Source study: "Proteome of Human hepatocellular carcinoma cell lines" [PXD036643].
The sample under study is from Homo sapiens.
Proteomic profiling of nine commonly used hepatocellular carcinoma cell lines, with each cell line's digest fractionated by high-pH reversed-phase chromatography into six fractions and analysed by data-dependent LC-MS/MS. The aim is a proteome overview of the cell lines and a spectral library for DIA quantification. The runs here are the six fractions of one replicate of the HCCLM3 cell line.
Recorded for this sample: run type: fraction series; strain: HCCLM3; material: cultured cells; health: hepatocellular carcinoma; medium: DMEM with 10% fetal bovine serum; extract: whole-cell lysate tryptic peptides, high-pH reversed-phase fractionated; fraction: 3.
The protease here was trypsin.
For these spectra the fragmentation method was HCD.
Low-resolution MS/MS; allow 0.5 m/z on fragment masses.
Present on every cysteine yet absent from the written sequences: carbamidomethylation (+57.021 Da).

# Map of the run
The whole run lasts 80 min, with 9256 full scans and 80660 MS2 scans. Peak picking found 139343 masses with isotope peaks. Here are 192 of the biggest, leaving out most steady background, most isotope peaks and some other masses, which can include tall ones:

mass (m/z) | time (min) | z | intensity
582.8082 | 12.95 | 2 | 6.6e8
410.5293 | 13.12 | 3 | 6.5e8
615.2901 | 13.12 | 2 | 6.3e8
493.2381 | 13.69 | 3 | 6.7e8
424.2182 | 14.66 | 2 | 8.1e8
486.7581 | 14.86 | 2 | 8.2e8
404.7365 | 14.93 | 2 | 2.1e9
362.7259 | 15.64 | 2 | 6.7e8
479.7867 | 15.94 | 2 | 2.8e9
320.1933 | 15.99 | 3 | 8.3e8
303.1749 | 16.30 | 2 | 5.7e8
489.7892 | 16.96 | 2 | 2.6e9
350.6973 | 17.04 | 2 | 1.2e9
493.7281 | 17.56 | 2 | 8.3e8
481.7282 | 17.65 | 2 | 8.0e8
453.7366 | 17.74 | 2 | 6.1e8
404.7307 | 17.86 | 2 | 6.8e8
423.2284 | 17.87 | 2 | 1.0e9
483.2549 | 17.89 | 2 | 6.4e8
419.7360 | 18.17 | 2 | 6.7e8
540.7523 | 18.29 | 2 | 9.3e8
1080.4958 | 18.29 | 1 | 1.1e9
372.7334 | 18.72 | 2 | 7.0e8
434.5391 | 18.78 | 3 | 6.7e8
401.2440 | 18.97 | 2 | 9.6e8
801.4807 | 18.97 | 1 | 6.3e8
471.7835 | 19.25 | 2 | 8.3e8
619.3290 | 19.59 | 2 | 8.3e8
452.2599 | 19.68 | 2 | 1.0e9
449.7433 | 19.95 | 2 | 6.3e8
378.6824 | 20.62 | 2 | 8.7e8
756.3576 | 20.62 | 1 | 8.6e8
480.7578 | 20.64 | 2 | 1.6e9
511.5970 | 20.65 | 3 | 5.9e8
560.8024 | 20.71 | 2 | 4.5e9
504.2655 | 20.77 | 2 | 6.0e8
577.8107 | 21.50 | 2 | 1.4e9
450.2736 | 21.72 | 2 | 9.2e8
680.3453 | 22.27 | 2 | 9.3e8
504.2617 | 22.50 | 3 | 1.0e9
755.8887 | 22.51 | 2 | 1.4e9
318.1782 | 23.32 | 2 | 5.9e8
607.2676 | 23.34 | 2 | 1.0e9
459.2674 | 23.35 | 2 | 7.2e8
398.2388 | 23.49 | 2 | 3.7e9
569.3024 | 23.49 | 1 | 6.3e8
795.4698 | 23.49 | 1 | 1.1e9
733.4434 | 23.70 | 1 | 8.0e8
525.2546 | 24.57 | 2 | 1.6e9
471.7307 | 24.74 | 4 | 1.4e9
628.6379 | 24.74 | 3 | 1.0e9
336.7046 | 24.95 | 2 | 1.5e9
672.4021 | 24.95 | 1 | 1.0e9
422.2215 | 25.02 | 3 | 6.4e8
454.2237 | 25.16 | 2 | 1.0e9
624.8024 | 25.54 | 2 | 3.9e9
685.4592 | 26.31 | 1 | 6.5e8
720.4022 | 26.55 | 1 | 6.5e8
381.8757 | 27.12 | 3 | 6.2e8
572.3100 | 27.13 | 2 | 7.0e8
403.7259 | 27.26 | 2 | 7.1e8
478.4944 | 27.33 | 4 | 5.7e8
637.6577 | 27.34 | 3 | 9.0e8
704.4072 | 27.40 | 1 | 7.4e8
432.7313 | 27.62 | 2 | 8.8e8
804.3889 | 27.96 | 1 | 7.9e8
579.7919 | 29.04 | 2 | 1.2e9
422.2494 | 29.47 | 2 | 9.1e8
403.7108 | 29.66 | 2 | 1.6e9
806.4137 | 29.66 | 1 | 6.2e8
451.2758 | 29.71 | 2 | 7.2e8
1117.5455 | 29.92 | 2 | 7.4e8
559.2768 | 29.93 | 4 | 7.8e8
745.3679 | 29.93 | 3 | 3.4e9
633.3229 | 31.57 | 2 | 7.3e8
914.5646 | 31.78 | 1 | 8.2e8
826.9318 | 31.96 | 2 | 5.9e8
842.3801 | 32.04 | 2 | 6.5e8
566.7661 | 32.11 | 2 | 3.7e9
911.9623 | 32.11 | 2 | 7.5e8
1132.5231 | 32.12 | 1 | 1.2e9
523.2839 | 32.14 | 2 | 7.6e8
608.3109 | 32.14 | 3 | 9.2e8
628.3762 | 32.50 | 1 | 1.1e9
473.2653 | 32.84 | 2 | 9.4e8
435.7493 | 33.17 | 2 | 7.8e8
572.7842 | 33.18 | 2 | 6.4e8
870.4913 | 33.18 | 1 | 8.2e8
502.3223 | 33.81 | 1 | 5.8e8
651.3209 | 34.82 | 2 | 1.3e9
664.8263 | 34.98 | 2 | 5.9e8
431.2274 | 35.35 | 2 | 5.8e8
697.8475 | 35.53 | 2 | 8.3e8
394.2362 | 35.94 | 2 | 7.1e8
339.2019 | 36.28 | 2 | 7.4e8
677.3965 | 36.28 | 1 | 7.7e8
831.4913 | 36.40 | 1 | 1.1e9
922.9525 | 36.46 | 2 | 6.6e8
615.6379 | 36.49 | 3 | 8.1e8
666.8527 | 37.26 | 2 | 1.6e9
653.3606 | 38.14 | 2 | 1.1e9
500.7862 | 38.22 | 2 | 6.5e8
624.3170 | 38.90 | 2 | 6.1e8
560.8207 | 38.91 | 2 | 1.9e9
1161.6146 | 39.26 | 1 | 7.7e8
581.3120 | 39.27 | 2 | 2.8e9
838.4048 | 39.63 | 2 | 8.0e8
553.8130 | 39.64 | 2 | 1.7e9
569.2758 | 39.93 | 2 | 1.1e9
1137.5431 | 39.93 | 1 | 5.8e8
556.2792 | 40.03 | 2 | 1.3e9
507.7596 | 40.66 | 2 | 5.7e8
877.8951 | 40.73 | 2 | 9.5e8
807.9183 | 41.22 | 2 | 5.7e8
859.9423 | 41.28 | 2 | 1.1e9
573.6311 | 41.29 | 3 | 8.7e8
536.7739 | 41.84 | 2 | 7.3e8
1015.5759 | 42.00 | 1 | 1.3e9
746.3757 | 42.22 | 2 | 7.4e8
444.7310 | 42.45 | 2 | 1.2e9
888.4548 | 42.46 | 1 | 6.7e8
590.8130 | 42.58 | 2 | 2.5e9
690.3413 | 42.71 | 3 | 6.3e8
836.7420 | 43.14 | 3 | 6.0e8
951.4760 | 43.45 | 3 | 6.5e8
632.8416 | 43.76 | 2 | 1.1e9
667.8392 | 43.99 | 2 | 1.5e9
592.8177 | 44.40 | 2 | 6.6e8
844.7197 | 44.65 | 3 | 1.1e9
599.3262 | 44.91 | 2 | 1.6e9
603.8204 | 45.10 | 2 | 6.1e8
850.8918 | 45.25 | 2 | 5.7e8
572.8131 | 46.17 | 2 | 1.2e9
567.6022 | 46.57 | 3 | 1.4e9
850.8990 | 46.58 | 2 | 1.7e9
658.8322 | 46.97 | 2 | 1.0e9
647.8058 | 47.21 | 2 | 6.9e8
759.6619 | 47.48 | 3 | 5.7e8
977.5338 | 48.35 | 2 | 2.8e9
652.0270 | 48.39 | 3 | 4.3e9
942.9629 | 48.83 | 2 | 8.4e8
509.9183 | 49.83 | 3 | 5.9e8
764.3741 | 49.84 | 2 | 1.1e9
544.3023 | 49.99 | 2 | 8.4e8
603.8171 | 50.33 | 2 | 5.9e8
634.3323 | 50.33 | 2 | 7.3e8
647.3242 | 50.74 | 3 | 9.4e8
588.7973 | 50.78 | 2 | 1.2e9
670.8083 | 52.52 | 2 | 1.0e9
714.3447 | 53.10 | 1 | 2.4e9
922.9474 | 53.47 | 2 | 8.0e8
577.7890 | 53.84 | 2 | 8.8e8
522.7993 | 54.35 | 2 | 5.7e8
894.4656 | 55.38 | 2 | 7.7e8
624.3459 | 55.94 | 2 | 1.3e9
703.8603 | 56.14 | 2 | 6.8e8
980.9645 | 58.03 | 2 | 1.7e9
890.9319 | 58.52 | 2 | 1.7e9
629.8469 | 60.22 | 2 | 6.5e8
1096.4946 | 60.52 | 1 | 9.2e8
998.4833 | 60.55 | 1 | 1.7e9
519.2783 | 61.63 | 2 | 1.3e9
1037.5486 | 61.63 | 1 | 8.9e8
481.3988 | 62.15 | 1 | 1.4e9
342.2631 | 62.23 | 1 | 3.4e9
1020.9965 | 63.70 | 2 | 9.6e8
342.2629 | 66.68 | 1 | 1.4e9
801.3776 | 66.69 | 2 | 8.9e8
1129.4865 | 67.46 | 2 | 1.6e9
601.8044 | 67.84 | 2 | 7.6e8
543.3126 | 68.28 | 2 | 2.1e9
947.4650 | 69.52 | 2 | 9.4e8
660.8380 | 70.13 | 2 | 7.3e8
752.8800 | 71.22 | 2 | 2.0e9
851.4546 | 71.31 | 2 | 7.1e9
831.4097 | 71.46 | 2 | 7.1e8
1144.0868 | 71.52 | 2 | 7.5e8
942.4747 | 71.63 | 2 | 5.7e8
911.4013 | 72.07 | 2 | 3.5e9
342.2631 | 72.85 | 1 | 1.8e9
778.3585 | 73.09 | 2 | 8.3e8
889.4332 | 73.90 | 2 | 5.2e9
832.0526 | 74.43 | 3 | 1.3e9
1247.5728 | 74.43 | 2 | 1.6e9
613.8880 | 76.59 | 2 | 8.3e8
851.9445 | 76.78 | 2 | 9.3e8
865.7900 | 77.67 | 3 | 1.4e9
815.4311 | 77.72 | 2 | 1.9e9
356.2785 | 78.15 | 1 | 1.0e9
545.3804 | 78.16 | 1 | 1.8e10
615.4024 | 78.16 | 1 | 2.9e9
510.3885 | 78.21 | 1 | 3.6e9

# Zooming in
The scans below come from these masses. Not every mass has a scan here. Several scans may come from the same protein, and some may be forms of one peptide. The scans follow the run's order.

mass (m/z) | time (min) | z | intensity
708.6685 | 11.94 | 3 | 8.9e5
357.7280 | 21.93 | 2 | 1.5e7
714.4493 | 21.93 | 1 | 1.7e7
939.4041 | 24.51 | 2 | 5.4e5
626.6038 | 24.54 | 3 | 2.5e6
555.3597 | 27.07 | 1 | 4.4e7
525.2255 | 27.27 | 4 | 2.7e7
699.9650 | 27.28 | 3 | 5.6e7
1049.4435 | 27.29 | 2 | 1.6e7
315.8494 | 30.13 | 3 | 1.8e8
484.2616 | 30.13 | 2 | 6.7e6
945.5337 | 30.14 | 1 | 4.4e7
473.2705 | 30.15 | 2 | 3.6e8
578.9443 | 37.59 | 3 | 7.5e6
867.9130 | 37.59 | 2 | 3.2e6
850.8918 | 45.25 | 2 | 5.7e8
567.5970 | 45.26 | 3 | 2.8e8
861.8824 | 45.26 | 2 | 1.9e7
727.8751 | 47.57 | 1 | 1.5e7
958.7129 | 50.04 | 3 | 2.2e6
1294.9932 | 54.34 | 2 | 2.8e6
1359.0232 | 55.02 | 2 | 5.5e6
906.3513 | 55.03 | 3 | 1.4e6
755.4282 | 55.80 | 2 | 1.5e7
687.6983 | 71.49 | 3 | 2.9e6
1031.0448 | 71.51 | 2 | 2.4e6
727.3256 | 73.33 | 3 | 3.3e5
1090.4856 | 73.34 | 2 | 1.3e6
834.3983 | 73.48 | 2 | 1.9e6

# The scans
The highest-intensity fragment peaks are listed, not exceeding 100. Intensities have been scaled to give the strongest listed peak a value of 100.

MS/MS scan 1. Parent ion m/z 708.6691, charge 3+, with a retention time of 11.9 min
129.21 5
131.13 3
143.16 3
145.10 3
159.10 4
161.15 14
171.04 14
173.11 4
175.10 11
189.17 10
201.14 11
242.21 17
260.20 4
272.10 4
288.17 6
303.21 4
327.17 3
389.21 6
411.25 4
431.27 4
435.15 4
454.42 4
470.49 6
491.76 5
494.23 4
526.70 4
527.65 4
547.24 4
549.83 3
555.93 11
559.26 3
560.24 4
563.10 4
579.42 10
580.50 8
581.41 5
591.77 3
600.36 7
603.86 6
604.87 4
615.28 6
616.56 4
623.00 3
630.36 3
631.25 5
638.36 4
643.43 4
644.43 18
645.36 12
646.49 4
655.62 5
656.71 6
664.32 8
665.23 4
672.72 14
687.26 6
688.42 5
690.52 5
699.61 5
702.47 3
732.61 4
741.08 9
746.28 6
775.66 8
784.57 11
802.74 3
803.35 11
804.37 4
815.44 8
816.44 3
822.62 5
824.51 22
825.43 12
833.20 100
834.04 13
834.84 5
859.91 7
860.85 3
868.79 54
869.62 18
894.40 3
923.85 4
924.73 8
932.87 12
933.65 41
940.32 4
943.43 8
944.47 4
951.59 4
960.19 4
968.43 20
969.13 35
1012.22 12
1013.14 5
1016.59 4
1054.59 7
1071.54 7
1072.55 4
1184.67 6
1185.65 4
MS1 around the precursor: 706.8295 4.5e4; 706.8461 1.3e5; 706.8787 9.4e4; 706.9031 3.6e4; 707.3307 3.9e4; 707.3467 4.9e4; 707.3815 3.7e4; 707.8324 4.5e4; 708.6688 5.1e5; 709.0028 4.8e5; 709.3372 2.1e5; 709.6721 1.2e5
Candidates, best first: unassigned

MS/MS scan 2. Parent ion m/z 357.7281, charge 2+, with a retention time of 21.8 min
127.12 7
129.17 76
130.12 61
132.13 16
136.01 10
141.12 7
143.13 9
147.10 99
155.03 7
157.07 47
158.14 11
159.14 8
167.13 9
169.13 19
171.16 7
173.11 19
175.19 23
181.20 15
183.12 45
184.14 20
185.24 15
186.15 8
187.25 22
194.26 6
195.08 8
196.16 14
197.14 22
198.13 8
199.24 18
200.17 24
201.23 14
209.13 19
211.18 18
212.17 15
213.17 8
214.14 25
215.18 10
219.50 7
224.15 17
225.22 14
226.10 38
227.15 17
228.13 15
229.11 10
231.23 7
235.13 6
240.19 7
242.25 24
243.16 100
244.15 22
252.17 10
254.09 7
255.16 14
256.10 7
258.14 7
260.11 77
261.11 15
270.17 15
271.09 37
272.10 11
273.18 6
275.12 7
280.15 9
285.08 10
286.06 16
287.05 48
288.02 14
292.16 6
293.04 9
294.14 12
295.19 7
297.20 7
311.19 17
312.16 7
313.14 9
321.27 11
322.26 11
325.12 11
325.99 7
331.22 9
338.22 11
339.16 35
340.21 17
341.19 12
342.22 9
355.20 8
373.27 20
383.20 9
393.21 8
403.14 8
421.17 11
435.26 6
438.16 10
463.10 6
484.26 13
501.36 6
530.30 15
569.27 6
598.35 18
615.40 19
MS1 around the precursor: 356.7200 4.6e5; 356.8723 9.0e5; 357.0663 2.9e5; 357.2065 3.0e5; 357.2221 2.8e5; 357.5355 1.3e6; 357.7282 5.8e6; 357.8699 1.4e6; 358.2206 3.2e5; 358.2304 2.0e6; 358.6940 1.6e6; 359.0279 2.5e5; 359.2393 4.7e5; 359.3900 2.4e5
Candidates, best first:
1. QAAAIIK, good
What each peak is:
ion	m/z
y1-H2O+	129.17
y1+	147.10
b2-NH3+	183.12
b2+	200.17
a3+	243.16
b3-NH3+	254.09
y5++	258.14
y2+	260.11
b3+	271.09
b4-NH3+	325.12
y3+	373.27

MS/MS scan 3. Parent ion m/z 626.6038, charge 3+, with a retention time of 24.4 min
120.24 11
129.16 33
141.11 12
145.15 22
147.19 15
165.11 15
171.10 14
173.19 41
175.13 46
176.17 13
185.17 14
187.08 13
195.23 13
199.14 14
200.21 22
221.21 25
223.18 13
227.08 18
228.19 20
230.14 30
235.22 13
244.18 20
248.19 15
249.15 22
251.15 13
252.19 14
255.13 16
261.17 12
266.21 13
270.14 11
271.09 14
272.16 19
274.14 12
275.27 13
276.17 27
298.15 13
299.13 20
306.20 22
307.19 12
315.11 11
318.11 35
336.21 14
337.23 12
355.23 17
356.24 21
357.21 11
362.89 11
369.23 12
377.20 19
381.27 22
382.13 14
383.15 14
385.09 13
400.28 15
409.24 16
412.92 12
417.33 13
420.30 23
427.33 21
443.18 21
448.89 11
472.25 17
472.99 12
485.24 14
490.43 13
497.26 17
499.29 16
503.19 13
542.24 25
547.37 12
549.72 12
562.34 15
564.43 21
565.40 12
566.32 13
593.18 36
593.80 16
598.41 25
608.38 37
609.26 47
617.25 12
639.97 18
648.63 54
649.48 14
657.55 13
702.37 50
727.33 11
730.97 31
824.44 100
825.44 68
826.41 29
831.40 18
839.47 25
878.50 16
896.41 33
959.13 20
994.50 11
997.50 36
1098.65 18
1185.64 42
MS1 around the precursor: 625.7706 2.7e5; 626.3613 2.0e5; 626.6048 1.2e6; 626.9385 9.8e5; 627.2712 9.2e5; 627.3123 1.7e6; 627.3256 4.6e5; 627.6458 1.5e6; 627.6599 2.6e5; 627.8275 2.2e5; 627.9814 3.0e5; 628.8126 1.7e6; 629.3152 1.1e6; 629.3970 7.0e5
Candidates, best first:
1. DGGSTFQSTTGHCVHMR, firm
What each peak is:
ion	m/z
imm F	120.24
a2+	145.15
b2+	173.19
y1+	175.13
b3+	230.14
b4-H2O+	299.13
y2+	306.20
y3+	443.18
y7++	448.89
y8++	499.29
y4+	542.24
y9++	549.72
y10++	593.18
y11++	657.55
y5+	702.37
y12++	730.97
y6+	839.47
y7+	896.41
y8+	997.50
y10+	1185.64

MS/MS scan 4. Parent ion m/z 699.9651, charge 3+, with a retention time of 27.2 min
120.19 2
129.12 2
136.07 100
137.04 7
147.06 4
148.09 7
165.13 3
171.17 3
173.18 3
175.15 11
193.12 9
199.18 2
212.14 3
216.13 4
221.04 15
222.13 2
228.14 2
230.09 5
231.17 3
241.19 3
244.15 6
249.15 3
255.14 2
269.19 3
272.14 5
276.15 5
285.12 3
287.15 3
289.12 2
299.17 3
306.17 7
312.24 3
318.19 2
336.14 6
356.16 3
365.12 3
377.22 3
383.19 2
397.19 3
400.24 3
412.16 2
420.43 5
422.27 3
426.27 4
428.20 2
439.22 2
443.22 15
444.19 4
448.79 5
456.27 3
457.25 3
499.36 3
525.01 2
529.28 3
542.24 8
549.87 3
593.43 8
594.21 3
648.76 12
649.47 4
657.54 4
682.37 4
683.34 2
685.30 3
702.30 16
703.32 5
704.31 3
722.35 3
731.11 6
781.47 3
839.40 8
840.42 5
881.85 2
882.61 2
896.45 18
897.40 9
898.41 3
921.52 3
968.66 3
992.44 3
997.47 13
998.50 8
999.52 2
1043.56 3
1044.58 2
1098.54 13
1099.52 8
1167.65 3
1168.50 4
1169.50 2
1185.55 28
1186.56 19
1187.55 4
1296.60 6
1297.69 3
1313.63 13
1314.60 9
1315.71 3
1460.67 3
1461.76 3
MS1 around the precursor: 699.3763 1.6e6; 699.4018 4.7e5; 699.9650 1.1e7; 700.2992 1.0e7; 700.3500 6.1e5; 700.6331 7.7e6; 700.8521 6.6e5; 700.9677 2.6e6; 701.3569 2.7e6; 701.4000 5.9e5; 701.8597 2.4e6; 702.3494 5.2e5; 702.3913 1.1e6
Against scan 3, the neutral mass is about 220.08 Da heavier. Shared peaks include that scan's y2+, y3+, y5+, y6+, y7+, y8+, y9++ and y10+.
Candidates, best first:
1. YGDGGSTFQSTTGHCVHMR, firm
What each peak is:
ion	m/z
imm F	120.19
imm Y	136.07
y1+	175.15
a2+	193.12
b2+	221.04
y2-NH3+	289.12
y2+	306.17
b3+	336.14
y3+	443.22
y3+ isotope	444.19
y9++	549.87
y11-NH3++ or y11-H2O++	648.76
y5-NH3+	685.30
y5+	702.30
y5+ isotope	703.32
y13++	781.47
y6+	839.40
y6+ isotope	840.42
y7+	896.45
y7+ isotope	897.40
y8+	997.47
y8+ isotope	998.50
y9+	1098.54
y9+ isotope	1099.52
y10+	1185.55
y10+ isotope	1186.56
y11+	1313.63
y11+ isotope	1314.60
y12+	1460.67
y12+ isotope	1461.76

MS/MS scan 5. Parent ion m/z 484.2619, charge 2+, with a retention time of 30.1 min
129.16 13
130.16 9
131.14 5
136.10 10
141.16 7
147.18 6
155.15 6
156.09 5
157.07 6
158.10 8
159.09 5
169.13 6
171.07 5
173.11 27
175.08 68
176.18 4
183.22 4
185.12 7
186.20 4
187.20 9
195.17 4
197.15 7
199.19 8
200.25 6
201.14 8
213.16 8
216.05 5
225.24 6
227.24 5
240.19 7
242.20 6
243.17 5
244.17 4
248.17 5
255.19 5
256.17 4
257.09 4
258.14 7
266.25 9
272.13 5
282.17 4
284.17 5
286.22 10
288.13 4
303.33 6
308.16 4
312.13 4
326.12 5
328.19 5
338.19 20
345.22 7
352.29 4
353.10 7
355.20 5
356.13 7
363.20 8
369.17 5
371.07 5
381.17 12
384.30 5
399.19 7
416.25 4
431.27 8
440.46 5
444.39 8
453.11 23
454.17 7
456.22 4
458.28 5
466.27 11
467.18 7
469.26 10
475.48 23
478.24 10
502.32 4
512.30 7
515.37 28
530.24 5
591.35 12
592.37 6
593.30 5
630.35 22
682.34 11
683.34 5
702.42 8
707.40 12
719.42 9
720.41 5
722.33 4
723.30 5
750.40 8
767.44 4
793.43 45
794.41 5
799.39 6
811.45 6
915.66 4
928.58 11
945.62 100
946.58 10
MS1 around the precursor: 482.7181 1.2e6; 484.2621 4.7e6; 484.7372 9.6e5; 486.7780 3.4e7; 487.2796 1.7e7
Candidates, best first:
1. SLDDVIKR plus a sodium ion in place of a proton (+21.982 Da), site not determined, good
What each peak is:
ion	m/z
y1-H2O+	157.07
y1-NH3+	158.10
a2+	173.11
y1+	175.08
b2+	201.14
y2-NH3+	286.22
y2+	303.33
b3+	338.19
y3+	416.25
b4+	453.11
b4+ isotope	454.17
precursor-H2O++	475.48
y4+	515.37
y5+	630.35
y6-NH3+	750.40
y6+	767.44
b7+	793.43
b7+ isotope	794.41

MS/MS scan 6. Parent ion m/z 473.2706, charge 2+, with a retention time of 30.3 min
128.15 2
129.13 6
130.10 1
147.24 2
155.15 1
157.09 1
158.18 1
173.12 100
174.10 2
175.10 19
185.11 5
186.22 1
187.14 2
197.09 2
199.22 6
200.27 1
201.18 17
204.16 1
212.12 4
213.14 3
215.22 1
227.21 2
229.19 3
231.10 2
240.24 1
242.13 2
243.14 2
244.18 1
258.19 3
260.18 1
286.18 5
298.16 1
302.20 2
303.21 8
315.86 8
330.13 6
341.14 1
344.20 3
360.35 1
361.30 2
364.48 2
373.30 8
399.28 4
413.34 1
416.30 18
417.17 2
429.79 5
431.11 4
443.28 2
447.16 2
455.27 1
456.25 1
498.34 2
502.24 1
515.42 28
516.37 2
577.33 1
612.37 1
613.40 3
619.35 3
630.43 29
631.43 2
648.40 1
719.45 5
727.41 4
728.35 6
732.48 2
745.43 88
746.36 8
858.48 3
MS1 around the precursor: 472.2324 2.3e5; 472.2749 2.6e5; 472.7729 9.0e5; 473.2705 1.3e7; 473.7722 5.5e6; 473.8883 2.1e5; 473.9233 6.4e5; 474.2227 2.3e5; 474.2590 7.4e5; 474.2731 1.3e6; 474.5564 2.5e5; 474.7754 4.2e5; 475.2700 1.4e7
Compared with scan 5, the neutral mass is about 21.98 Da lighter. Recurring here: scan 5's b2+, y1+, y2+, y3+, y4+ and y5+. Moved by the same mass: scan 5's b4+ to 431.11, y6+ to 745.43.
Candidates, best first:
1. SLDDVIKR, firm
What each peak is:
ion	m/z
a2+	173.12
y1+	175.10
b2+	201.18
y4++	258.19
y2-NH3+	286.18
y2+	303.21
y5++	315.86
y6++	373.30
y3-NH3+	399.28
y3+	416.30
y3+ isotope	417.17
y7++	429.79
b4+	431.11
y4+	515.42
y4+ isotope	516.37
y5-NH3+	613.40
y5+	630.43
y5+ isotope	631.43
y6-H2O+	727.41
y6-NH3+	728.35
y6+	745.43
y6+ isotope	746.36
y7+	858.48

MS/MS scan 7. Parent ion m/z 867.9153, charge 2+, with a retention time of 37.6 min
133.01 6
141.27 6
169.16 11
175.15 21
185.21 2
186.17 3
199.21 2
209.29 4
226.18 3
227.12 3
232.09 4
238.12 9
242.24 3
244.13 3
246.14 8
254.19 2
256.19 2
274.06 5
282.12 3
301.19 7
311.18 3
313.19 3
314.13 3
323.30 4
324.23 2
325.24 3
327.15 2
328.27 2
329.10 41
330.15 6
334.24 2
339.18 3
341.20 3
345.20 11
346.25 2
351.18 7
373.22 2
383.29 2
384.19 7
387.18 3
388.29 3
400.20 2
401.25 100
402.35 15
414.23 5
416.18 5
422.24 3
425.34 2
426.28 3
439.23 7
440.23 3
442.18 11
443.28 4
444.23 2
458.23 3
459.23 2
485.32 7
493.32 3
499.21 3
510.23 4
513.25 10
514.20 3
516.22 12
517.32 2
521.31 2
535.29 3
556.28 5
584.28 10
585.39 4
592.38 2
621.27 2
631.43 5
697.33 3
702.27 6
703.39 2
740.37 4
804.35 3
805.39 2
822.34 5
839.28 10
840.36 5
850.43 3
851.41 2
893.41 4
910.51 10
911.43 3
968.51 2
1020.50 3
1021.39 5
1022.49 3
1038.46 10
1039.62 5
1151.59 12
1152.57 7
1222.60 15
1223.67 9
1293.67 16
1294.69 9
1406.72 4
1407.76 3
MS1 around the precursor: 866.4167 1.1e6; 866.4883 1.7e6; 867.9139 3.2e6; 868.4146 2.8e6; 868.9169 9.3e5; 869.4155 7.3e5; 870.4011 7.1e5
Candidates, best first:
1. PACLAALQAHADDPER, firm
What each peak is:
ion	m/z
b2+	169.16
y1+	175.15
a3+	301.19
b3-H2O+	311.18
b3+	329.10
y3-H2O+	383.29
y3-NH3+	384.19
y3+	401.25
y3+ isotope	402.35
a4+	414.23
b4+	442.18
b4+ isotope	443.28
a5+	485.32
y4-NH3+	499.21
b5+	513.25
b5+ isotope	514.20
y4+	516.22
y4+ isotope	517.32
a6+	556.28
b6+	584.28
b6+ isotope	585.39
y5+	631.43
b7+	697.33
y6+	702.27
y6+ isotope	703.39
y7-NH3+	822.34
y7+	839.28
y7+ isotope	840.36
y8-NH3+	893.41
y8+	910.51
y8+ isotope	911.43
y9-H2O+	1020.50
y9+	1038.46
y9+ isotope	1039.62
y10+	1151.59
y10+ isotope	1152.57
y11+	1222.60
y11+ isotope	1223.67
y12+	1293.67
y12+ isotope	1294.69
y13+	1406.72
y13+ isotope	1407.76

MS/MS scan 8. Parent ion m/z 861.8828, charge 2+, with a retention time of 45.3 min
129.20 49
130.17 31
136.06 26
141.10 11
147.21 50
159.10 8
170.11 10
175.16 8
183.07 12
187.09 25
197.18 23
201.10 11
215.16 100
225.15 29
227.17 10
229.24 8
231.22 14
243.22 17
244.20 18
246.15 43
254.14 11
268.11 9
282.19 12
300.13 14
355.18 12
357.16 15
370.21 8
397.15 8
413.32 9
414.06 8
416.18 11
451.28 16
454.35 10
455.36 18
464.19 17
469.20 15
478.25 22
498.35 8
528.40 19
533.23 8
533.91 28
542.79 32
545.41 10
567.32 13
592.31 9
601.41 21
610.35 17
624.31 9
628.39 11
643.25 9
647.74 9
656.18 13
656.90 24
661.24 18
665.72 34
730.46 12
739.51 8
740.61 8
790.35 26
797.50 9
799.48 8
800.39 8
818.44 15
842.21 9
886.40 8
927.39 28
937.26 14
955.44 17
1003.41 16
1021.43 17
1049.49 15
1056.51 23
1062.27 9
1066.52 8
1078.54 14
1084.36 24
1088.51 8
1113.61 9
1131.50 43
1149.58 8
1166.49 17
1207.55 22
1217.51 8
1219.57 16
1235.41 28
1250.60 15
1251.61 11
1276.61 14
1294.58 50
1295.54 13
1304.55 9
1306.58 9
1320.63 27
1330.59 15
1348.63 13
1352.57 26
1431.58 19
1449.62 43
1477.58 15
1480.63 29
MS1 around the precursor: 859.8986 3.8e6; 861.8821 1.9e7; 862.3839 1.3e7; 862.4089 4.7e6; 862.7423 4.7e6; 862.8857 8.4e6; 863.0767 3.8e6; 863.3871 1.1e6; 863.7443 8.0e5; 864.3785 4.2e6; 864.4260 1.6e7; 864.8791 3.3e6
Candidates, best first:
1. ELGEYGFHEYTEVK with a sodium ion in place of a proton (+21.982 Da) (unlocalised), good
What each peak is:
ion	m/z
y1-H2O+	129.20
imm Y	136.06
y1+	147.21
a2+	215.16
b2-H2O+	225.15
y2-NH3+	229.24
b2+	243.22
y2+	246.15
b3-H2O+	282.19
b3+	300.13
y3+	397.15
y7++	464.19
y4+	498.35
b5+	592.31
y5-H2O+	643.25
y10++	647.74
y5+	661.24
y6+	790.35
y13++	797.50
y7+	927.39
y8-H2O+	1056.51
y9+	1131.50
b10-H2O+	1207.55
y10+	1294.58
y10+ isotope	1295.54
a12+	1449.62
b12+	1477.58
y12+	1480.63

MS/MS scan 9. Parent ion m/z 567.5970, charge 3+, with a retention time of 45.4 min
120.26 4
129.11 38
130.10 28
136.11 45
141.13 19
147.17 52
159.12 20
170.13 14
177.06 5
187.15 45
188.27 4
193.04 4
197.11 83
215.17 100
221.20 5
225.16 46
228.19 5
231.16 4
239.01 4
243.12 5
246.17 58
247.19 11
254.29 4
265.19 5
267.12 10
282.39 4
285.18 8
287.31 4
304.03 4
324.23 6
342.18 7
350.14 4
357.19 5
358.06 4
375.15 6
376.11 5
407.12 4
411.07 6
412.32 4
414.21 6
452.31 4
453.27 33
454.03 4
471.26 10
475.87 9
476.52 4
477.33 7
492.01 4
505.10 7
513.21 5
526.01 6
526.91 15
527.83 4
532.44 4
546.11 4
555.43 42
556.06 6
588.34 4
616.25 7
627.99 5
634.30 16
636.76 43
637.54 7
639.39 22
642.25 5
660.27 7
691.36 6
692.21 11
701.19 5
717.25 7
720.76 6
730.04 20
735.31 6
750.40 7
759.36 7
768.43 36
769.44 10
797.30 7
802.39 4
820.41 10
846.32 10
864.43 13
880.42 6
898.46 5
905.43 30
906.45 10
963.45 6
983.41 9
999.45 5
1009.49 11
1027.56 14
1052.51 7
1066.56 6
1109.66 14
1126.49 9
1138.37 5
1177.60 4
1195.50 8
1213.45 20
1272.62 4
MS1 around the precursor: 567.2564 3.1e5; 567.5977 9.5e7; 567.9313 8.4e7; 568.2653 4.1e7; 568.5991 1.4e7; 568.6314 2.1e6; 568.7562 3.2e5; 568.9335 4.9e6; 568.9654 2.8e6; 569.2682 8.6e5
Compared with scan 8, the neutral mass is about 21.98 Da lighter. Recurring here: that scan's b2+, y1+ and y2+. Moved by the same mass, divided by the ion's charge: that scan's y5+ to 639.39, y6+ to 768.43, y7+ to 905.43, y7++ to 453.27, y9+ to 1109.66.
Candidates, best first:
1. ELGEYGFHEYTEVK, firm
What each peak is:
ion	m/z
imm F	120.26
y1-H2O+	129.11
imm Y	136.11
y1+	147.17
a2+	215.17
b2-H2O+	225.16
y2-H2O+	228.19
b2+	243.12
y2+	246.17
y7++	453.27
y8++	526.91
y9++	555.43
y10++	636.76
y5+	639.39
y12++	730.04
y6-H2O+	750.40
y6+	768.43
y6+ isotope	769.44
y7+	905.43
y7+ isotope	906.45
y8+	1052.51
y9+	1109.66
y10+	1272.62

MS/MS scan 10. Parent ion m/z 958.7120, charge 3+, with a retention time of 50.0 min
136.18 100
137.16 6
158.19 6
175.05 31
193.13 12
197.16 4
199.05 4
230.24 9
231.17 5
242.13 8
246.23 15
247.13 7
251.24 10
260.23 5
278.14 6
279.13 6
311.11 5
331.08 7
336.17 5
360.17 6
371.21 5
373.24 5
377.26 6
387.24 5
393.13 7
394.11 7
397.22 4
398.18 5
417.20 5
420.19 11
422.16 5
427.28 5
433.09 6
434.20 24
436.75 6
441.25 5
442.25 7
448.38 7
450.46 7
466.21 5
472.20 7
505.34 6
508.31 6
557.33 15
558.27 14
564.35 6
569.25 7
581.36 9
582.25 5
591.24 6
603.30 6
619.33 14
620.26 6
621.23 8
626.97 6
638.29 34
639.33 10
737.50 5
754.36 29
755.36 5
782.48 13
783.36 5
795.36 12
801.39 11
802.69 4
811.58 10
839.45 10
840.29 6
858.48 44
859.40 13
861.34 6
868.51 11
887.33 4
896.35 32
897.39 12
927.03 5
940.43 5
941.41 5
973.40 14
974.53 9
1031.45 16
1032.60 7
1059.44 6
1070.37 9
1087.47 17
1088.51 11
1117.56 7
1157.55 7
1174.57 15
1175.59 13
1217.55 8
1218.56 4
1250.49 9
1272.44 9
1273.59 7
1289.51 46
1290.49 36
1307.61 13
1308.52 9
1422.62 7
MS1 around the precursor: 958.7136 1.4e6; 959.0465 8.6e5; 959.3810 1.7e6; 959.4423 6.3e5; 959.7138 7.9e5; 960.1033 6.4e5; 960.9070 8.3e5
Candidates, best first:
1. RGAYGGGYGGYDDYN[Deamidated]GYNDGYGFGSDR, firm
What each peak is:
ion	m/z
imm Y	136.18
y1+	175.05
b2-NH3+	197.16
y3-NH3+	360.17
y3+	377.26
y4-NH3+	417.20
b9++ or a4+	420.19
y4+	434.20
b4+	448.38
b5+	505.34
y5+	581.36
y5+ isotope	582.25
b7+	619.33
y6+	638.29
y6+ isotope	639.33
a8+	754.36
b8+	782.48
y7+	801.39
b9+	839.45
y8+	858.48
y8+ isotope	859.40
a10+	868.51
b10+	896.35
b10+ isotope	897.39
y9+	973.40
y9+ isotope	974.53
a11+	1031.45
b11+	1059.44
y10-NH3+	1070.37
y10+	1087.47
y10+ isotope	1088.51
b12+	1174.57
b12+ isotope	1175.59
y11+	1250.49
b13+	1289.51
b13+ isotope	1290.49
y12+	1307.61
y12+ isotope	1308.52
y13+	1422.62

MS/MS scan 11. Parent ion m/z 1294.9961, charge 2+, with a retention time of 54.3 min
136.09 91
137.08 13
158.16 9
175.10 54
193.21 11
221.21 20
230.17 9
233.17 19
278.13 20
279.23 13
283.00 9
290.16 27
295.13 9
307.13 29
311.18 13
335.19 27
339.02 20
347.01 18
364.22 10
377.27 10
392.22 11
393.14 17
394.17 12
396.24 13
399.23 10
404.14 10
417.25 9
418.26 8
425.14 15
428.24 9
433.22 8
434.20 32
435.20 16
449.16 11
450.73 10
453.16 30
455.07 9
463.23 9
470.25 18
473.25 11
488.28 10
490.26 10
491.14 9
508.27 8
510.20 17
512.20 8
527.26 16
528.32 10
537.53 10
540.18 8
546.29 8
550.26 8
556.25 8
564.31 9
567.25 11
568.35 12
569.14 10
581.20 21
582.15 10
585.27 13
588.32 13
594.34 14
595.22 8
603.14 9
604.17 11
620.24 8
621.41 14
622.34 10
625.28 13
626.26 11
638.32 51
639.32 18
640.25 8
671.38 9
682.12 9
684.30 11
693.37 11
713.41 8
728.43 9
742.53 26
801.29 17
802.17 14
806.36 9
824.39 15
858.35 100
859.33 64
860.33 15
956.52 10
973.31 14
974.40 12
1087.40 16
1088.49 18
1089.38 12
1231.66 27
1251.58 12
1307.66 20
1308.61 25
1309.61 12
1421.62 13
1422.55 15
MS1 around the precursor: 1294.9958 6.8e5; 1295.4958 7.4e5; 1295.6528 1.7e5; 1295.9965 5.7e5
Against scan 10, the neutral mass is about 285.14 Da lighter. Recurring here: that scan's y4+, y5+, y6+, y7+, y8+, y9+, y10+ and y12+.
Candidates, best first:
1. YGGGYGGYDDYNGYNDGYGFGSDR, firm
What each peak is:
ion	m/z
y1+	175.10
a2+	193.21
b2+	221.21
b3+	278.13
y2+	290.16
a4+	307.13
b4+	335.19
y3+	377.27
y4+	434.20
a5+	470.25
a6+	527.26
y5+	581.20
y5+ isotope	582.15
b7-H2O+	594.34
y6-H2O+	620.24
y6+	638.32
y6+ isotope	639.32
y7+	801.29
y8+	858.35
y8+ isotope	859.33
y9+	973.31
y10+	1087.40
y12+	1307.66
y13+	1421.62

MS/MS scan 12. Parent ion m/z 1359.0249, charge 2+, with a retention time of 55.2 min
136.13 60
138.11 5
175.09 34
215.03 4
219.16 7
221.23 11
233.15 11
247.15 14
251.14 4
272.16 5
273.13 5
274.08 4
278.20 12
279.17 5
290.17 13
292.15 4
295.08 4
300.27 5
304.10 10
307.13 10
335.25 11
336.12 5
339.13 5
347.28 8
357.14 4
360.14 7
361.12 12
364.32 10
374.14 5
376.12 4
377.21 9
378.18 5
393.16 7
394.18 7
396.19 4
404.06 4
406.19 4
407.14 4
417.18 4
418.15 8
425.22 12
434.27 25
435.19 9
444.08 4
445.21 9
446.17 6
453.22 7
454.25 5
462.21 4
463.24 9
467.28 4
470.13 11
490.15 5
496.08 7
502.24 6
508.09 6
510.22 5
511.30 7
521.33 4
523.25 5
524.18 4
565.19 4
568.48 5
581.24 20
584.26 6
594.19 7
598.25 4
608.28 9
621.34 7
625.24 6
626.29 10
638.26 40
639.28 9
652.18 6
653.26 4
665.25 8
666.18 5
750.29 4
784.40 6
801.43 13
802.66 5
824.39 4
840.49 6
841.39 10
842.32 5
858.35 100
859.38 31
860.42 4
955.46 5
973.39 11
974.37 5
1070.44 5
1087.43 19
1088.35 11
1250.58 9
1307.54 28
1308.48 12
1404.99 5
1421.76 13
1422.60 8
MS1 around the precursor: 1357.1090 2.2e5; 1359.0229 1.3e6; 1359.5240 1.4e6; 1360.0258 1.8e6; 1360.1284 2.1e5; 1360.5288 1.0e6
Relative to scan 11, the neutral mass is about 128.06 Da heavier. Recurring here: that scan's y5+, y6+, y7+, y8+, y9+, y10+, y12+ and y13+. Moved by the same mass: that scan's b3+ to 406.19 (b5+ here), b4+ to 463.24 (b6+ here).
Candidates, best first:
1. GAYGGGYGGYDDYNGYNDGYGFGSDR, firm
What each peak is:
ion	m/z
imm Y	136.13
y1+	175.09
y2-H2O+	272.16
y2+	290.17
b3+	292.15
y3-NH3+	360.14
y3+	377.21
b5+	406.19
y4-NH3+	417.18
y4+	434.27
b6-H2O+	445.21
b6+	463.24
y5+	581.24
a7+	598.25
b7-H2O+	608.28
y6-NH3+	621.34
b7+	626.29
y6+	638.26
y6+ isotope	639.28
b8-H2O+	665.25
y7+	801.43
y8-NH3+ or y15-H2O++	841.39
y8+	858.35
y8+ isotope	859.38
y9-H2O+	955.46
y9+	973.39
y9+ isotope	974.37
y10-NH3+	1070.44
y10+	1087.43
y10+ isotope	1088.35
y11+	1250.58
y12+	1307.54
y12+ isotope	1308.48
y13+	1421.76
y13+ isotope	1422.60

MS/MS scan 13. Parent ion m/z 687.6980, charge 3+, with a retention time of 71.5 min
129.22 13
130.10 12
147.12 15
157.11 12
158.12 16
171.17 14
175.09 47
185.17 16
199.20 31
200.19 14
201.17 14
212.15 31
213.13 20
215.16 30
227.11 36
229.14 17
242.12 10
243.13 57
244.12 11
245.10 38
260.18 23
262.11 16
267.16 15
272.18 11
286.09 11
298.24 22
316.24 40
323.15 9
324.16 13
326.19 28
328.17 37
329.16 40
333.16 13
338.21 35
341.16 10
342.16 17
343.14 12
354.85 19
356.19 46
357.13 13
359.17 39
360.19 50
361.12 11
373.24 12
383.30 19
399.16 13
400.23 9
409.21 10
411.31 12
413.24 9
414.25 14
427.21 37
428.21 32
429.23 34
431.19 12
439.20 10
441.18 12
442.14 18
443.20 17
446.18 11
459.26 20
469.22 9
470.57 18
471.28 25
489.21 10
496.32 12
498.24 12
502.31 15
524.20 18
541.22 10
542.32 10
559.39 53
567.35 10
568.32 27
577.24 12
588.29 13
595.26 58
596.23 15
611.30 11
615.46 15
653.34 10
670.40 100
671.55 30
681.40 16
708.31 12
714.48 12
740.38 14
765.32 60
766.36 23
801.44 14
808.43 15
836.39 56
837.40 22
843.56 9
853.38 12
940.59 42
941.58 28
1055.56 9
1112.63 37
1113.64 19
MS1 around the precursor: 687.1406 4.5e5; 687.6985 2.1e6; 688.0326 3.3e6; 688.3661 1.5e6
Candidates, best first:
1. HEAGEALGAIGDPEVLEILK, firm
What each peak is:
ion	m/z
y1+	147.12
y2+	260.18
b2+	267.16
b6++	298.24
b3+	338.21
b7++	354.85
y3+	373.24
b8++	383.30
y4+	502.31
b5+	524.20
b6-H2O+	577.24
b6+	595.26
b6+ isotope	596.23
y5+	615.46
b7+	708.31
y6+	714.48
b8+	765.32
b8+ isotope	766.36
a9+	808.43
b9+	836.39
b9+ isotope	837.40
y7+	843.56
y8+	940.59
y8+ isotope	941.58
y9+	1055.56
y10+	1112.63
y10+ isotope	1113.64

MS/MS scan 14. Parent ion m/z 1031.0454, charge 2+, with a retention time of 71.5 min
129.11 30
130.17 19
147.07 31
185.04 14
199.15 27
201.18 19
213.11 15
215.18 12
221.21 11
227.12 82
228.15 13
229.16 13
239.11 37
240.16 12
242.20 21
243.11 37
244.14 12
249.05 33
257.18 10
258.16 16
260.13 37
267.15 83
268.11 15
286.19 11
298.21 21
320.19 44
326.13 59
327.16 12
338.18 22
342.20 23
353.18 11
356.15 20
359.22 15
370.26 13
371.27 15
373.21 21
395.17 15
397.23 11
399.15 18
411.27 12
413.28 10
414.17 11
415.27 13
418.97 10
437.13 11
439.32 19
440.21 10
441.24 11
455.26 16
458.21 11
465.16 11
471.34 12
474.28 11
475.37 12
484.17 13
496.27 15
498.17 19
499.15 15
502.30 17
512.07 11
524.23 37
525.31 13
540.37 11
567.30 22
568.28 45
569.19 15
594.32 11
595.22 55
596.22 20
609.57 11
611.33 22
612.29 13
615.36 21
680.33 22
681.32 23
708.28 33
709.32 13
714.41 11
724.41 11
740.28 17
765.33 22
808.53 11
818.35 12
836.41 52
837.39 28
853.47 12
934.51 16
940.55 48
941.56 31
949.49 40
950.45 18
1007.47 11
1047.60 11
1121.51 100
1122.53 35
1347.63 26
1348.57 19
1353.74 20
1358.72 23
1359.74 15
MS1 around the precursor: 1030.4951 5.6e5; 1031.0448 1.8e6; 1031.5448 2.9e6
The same neutral mass as scan 13, in a different charge state and at about the same time. The peaks in common include scan 13's b9+, y1+, y2+, y3+, y4+, y5+, y6+ and y8+.
Candidates, best first:
1. HEAGEALGAIGDPEVLEILK, firm
What each peak is:
ion	m/z
y1-H2O+	129.11
y1+	147.07
a2+	239.11
y2-H2O+	242.20
b2-H2O+	249.05
y2+	260.13
b2+	267.15
b3-H2O+	320.19
b3+	338.18
y3+	373.21
b4+	395.17
a5+	496.27
y4+	502.30
b5+	524.23
b5+ isotope	525.31
a6+	567.30
b6+	595.22
b6+ isotope	596.22
y5+	615.36
a7+	680.33
b7+	708.28
b7+ isotope	709.32
y6+	714.41
b8+	765.33
b9-H2O+	818.35
b9+	836.41
b9+ isotope	837.39
y8+	940.55
y8+ isotope	941.56
b10+	949.49
b10+ isotope	950.45
b12+	1121.51
b12+ isotope	1122.53
b14+	1347.63
b14+ isotope	1348.57
y13+	1353.74

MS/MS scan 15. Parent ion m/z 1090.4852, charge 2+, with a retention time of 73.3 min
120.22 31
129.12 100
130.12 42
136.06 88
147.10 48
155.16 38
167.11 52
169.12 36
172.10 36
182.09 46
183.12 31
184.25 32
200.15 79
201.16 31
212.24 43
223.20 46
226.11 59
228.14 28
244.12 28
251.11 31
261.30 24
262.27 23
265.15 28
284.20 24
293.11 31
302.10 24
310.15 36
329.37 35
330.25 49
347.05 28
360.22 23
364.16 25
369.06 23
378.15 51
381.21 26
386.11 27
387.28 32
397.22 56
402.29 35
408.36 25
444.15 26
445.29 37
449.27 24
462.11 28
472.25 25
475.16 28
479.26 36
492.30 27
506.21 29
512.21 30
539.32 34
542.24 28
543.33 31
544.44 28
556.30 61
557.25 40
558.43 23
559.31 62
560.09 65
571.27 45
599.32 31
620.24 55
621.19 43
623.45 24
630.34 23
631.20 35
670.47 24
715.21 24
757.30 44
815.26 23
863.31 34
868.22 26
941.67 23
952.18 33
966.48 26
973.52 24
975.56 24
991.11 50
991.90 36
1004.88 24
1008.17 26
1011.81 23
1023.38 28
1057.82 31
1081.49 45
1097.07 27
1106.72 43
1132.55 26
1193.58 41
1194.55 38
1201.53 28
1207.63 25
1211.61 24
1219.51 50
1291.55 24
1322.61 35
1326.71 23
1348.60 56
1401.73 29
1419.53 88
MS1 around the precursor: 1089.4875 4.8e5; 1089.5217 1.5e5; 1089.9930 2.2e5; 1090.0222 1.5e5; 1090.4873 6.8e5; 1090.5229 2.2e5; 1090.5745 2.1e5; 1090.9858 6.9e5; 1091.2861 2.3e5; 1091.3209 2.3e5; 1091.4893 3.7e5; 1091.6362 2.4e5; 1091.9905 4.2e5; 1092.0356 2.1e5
Candidates, best first:
1. QAFDDAIAELDTLNEDSYK + a sodium ion in place of a proton (+21.982 Da) (site open), good
What each peak is:
ion	m/z
imm F	120.22
y1-H2O+	129.12
imm Y	136.06
y1+	147.10
a2+	172.10
b2-H2O+	182.09
b2+	200.15
y2+	310.15
b3+	347.05
y3+	397.22
b4-H2O+	444.15
b4+	462.11
y4+	512.21
b6-H2O+	630.34
b6-NH3+	631.20
b8-NH3+	815.26
y17++	991.11
precursor-H2O++	1081.49
y10-H2O+	1201.53
b11+	1211.61
y10+	1219.51
y11+	1348.60
y12+	1419.53

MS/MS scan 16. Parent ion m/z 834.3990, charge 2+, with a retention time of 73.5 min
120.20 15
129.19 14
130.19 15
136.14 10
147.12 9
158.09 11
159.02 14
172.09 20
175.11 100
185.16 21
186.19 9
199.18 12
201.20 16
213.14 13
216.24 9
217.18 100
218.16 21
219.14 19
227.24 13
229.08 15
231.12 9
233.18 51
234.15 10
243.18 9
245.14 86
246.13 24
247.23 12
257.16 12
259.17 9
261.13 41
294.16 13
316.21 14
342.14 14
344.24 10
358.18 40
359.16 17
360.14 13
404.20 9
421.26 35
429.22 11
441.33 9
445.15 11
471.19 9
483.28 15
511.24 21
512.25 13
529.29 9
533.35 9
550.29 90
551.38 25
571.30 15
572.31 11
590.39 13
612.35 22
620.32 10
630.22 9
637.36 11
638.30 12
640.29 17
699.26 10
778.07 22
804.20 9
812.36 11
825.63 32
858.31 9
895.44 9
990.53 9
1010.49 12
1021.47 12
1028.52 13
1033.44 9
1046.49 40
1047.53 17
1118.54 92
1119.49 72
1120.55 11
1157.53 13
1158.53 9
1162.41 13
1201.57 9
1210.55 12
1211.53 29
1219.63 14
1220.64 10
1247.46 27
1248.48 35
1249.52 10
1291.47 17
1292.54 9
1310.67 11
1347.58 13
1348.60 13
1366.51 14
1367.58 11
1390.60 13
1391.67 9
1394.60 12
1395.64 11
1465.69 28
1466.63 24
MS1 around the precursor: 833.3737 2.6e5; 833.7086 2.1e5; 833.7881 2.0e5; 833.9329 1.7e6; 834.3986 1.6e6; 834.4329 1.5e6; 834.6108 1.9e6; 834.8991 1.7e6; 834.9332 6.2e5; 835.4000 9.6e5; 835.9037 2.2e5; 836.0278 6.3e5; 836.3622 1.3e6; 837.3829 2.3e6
Candidates, best first:
1. IFVEESIYDEFVR plus a sodium ion in place of a proton (+21.982 Da), site not determined, good
What each peak is:
ion	m/z
imm F	120.20
imm Y	136.14
y1-NH3+	158.09
y1+	175.11
a2+	233.18
b2-H2O+	243.18
y2-NH3+	257.16
b2+	261.13
b3-H2O+	342.14
y3-NH3+	404.20
y3+	421.26
y7++	471.19
a4+	483.28
b4+	511.24
y4+	550.29
y4+ isotope	551.38
a5+	612.35
b5+	640.29
y12++	778.07
precursor-H2O++	825.63
y8-H2O+	1010.49
y8+	1028.52
b9+	1118.54
b9+ isotope	1119.49
y9+	1157.53
y9+ isotope	1158.53
b10+	1247.46
y11-NH3+	1390.60
y11-NH3+ isotope	1391.67
b11+	1394.60
b11+ isotope	1395.64
a12+	1465.69

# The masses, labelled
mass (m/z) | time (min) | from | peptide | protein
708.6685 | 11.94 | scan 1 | not assigned | -
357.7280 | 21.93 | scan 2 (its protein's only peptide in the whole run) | QAAAIIK | MTTP (rests on one peptide)
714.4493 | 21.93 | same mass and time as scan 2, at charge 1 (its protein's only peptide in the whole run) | QAAAIIK | MTTP (rests on one peptide)
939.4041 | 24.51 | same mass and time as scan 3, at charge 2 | DGGSTFQSTTGHCVHMR | HNRNPH1
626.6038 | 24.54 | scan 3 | DGGSTFQSTTGHCVHMR | HNRNPH1
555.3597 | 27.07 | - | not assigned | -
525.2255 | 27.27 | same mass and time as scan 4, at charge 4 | YGDGGSTFQSTTGHCVHMR | HNRNPH1
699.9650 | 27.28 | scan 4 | YGDGGSTFQSTTGHCVHMR | HNRNPH1
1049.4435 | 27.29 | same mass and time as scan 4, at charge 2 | YGDGGSTFQSTTGHCVHMR | HNRNPH1
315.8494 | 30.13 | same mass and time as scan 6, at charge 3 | SLDDVIKR | ALDH1A1
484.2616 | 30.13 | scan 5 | SLDDVIKR plus a sodium ion in place of a proton (+21.982 Da), site not determined | ALDH1A1
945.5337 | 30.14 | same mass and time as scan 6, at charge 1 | SLDDVIKR | ALDH1A1
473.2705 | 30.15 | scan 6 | SLDDVIKR | ALDH1A1
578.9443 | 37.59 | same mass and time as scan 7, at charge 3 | PACLAALQAHADDPER | DOHH
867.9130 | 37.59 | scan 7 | PACLAALQAHADDPER | DOHH
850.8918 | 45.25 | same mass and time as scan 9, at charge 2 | ELGEYGFHEYTEVK | ALDH1A1
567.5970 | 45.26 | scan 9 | ELGEYGFHEYTEVK | ALDH1A1
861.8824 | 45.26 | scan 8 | ELGEYGFHEYTEVK + a sodium ion in place of a proton (+21.982 Da) (site open) | ALDH1A1
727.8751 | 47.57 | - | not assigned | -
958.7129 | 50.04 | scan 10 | RGAYGGGYGGYDDYN[Deamidated]GYNDGYGFGSDR | HNRNPH1
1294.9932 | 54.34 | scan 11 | YGGGYGGYDDYNGYNDGYGFGSDR | HNRNPH1
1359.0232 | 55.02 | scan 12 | GAYGGGYGGYDDYNGYNDGYGFGSDR | HNRNPH1
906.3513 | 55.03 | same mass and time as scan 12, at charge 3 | GAYGGGYGGYDDYNGYNDGYGFGSDR | HNRNPH1
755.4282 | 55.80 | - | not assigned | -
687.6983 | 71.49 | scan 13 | HEAGEALGAIGDPEVLEILK | DOHH
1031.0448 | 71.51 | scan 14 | HEAGEALGAIGDPEVLEILK | DOHH
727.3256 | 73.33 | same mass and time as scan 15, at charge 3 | QAFDDAIAELDTLNEDSYK with a sodium ion in place of a proton (+21.982 Da); the site is not settled | YWHAH
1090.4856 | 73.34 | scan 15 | QAFDDAIAELDTLNEDSYK with a sodium ion in place of a proton (+21.982 Da); the site is not settled | YWHAH
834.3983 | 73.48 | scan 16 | IFVEESIYDEFVR with a sodium ion in place of a proton (+21.982 Da) (unlocalised) | ALDH1A1

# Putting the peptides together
- Scans 3, 4, 10, 11 and 12: 5 peptides of Heterogeneous nuclear ribonucleoprotein H (HNRNPH1, P31943). These scans cover residues 233-259 and 276-294 of its 449 residues.
- Scans 5, 6, 8, 9 and 16: 3 peptides of Aldehyde dehydrogenase 1A1 (ALDH1A1, P00352). These scans cover residues 309-321, 413-420 and 477-490 of its 501 residues.
- Scans 7, 13 and 14: 2 peptides of Deoxyhypusine hydroxylase (DOHH, Q9BU89). These scans cover residues 89-108 and 252-267 of its 302 residues.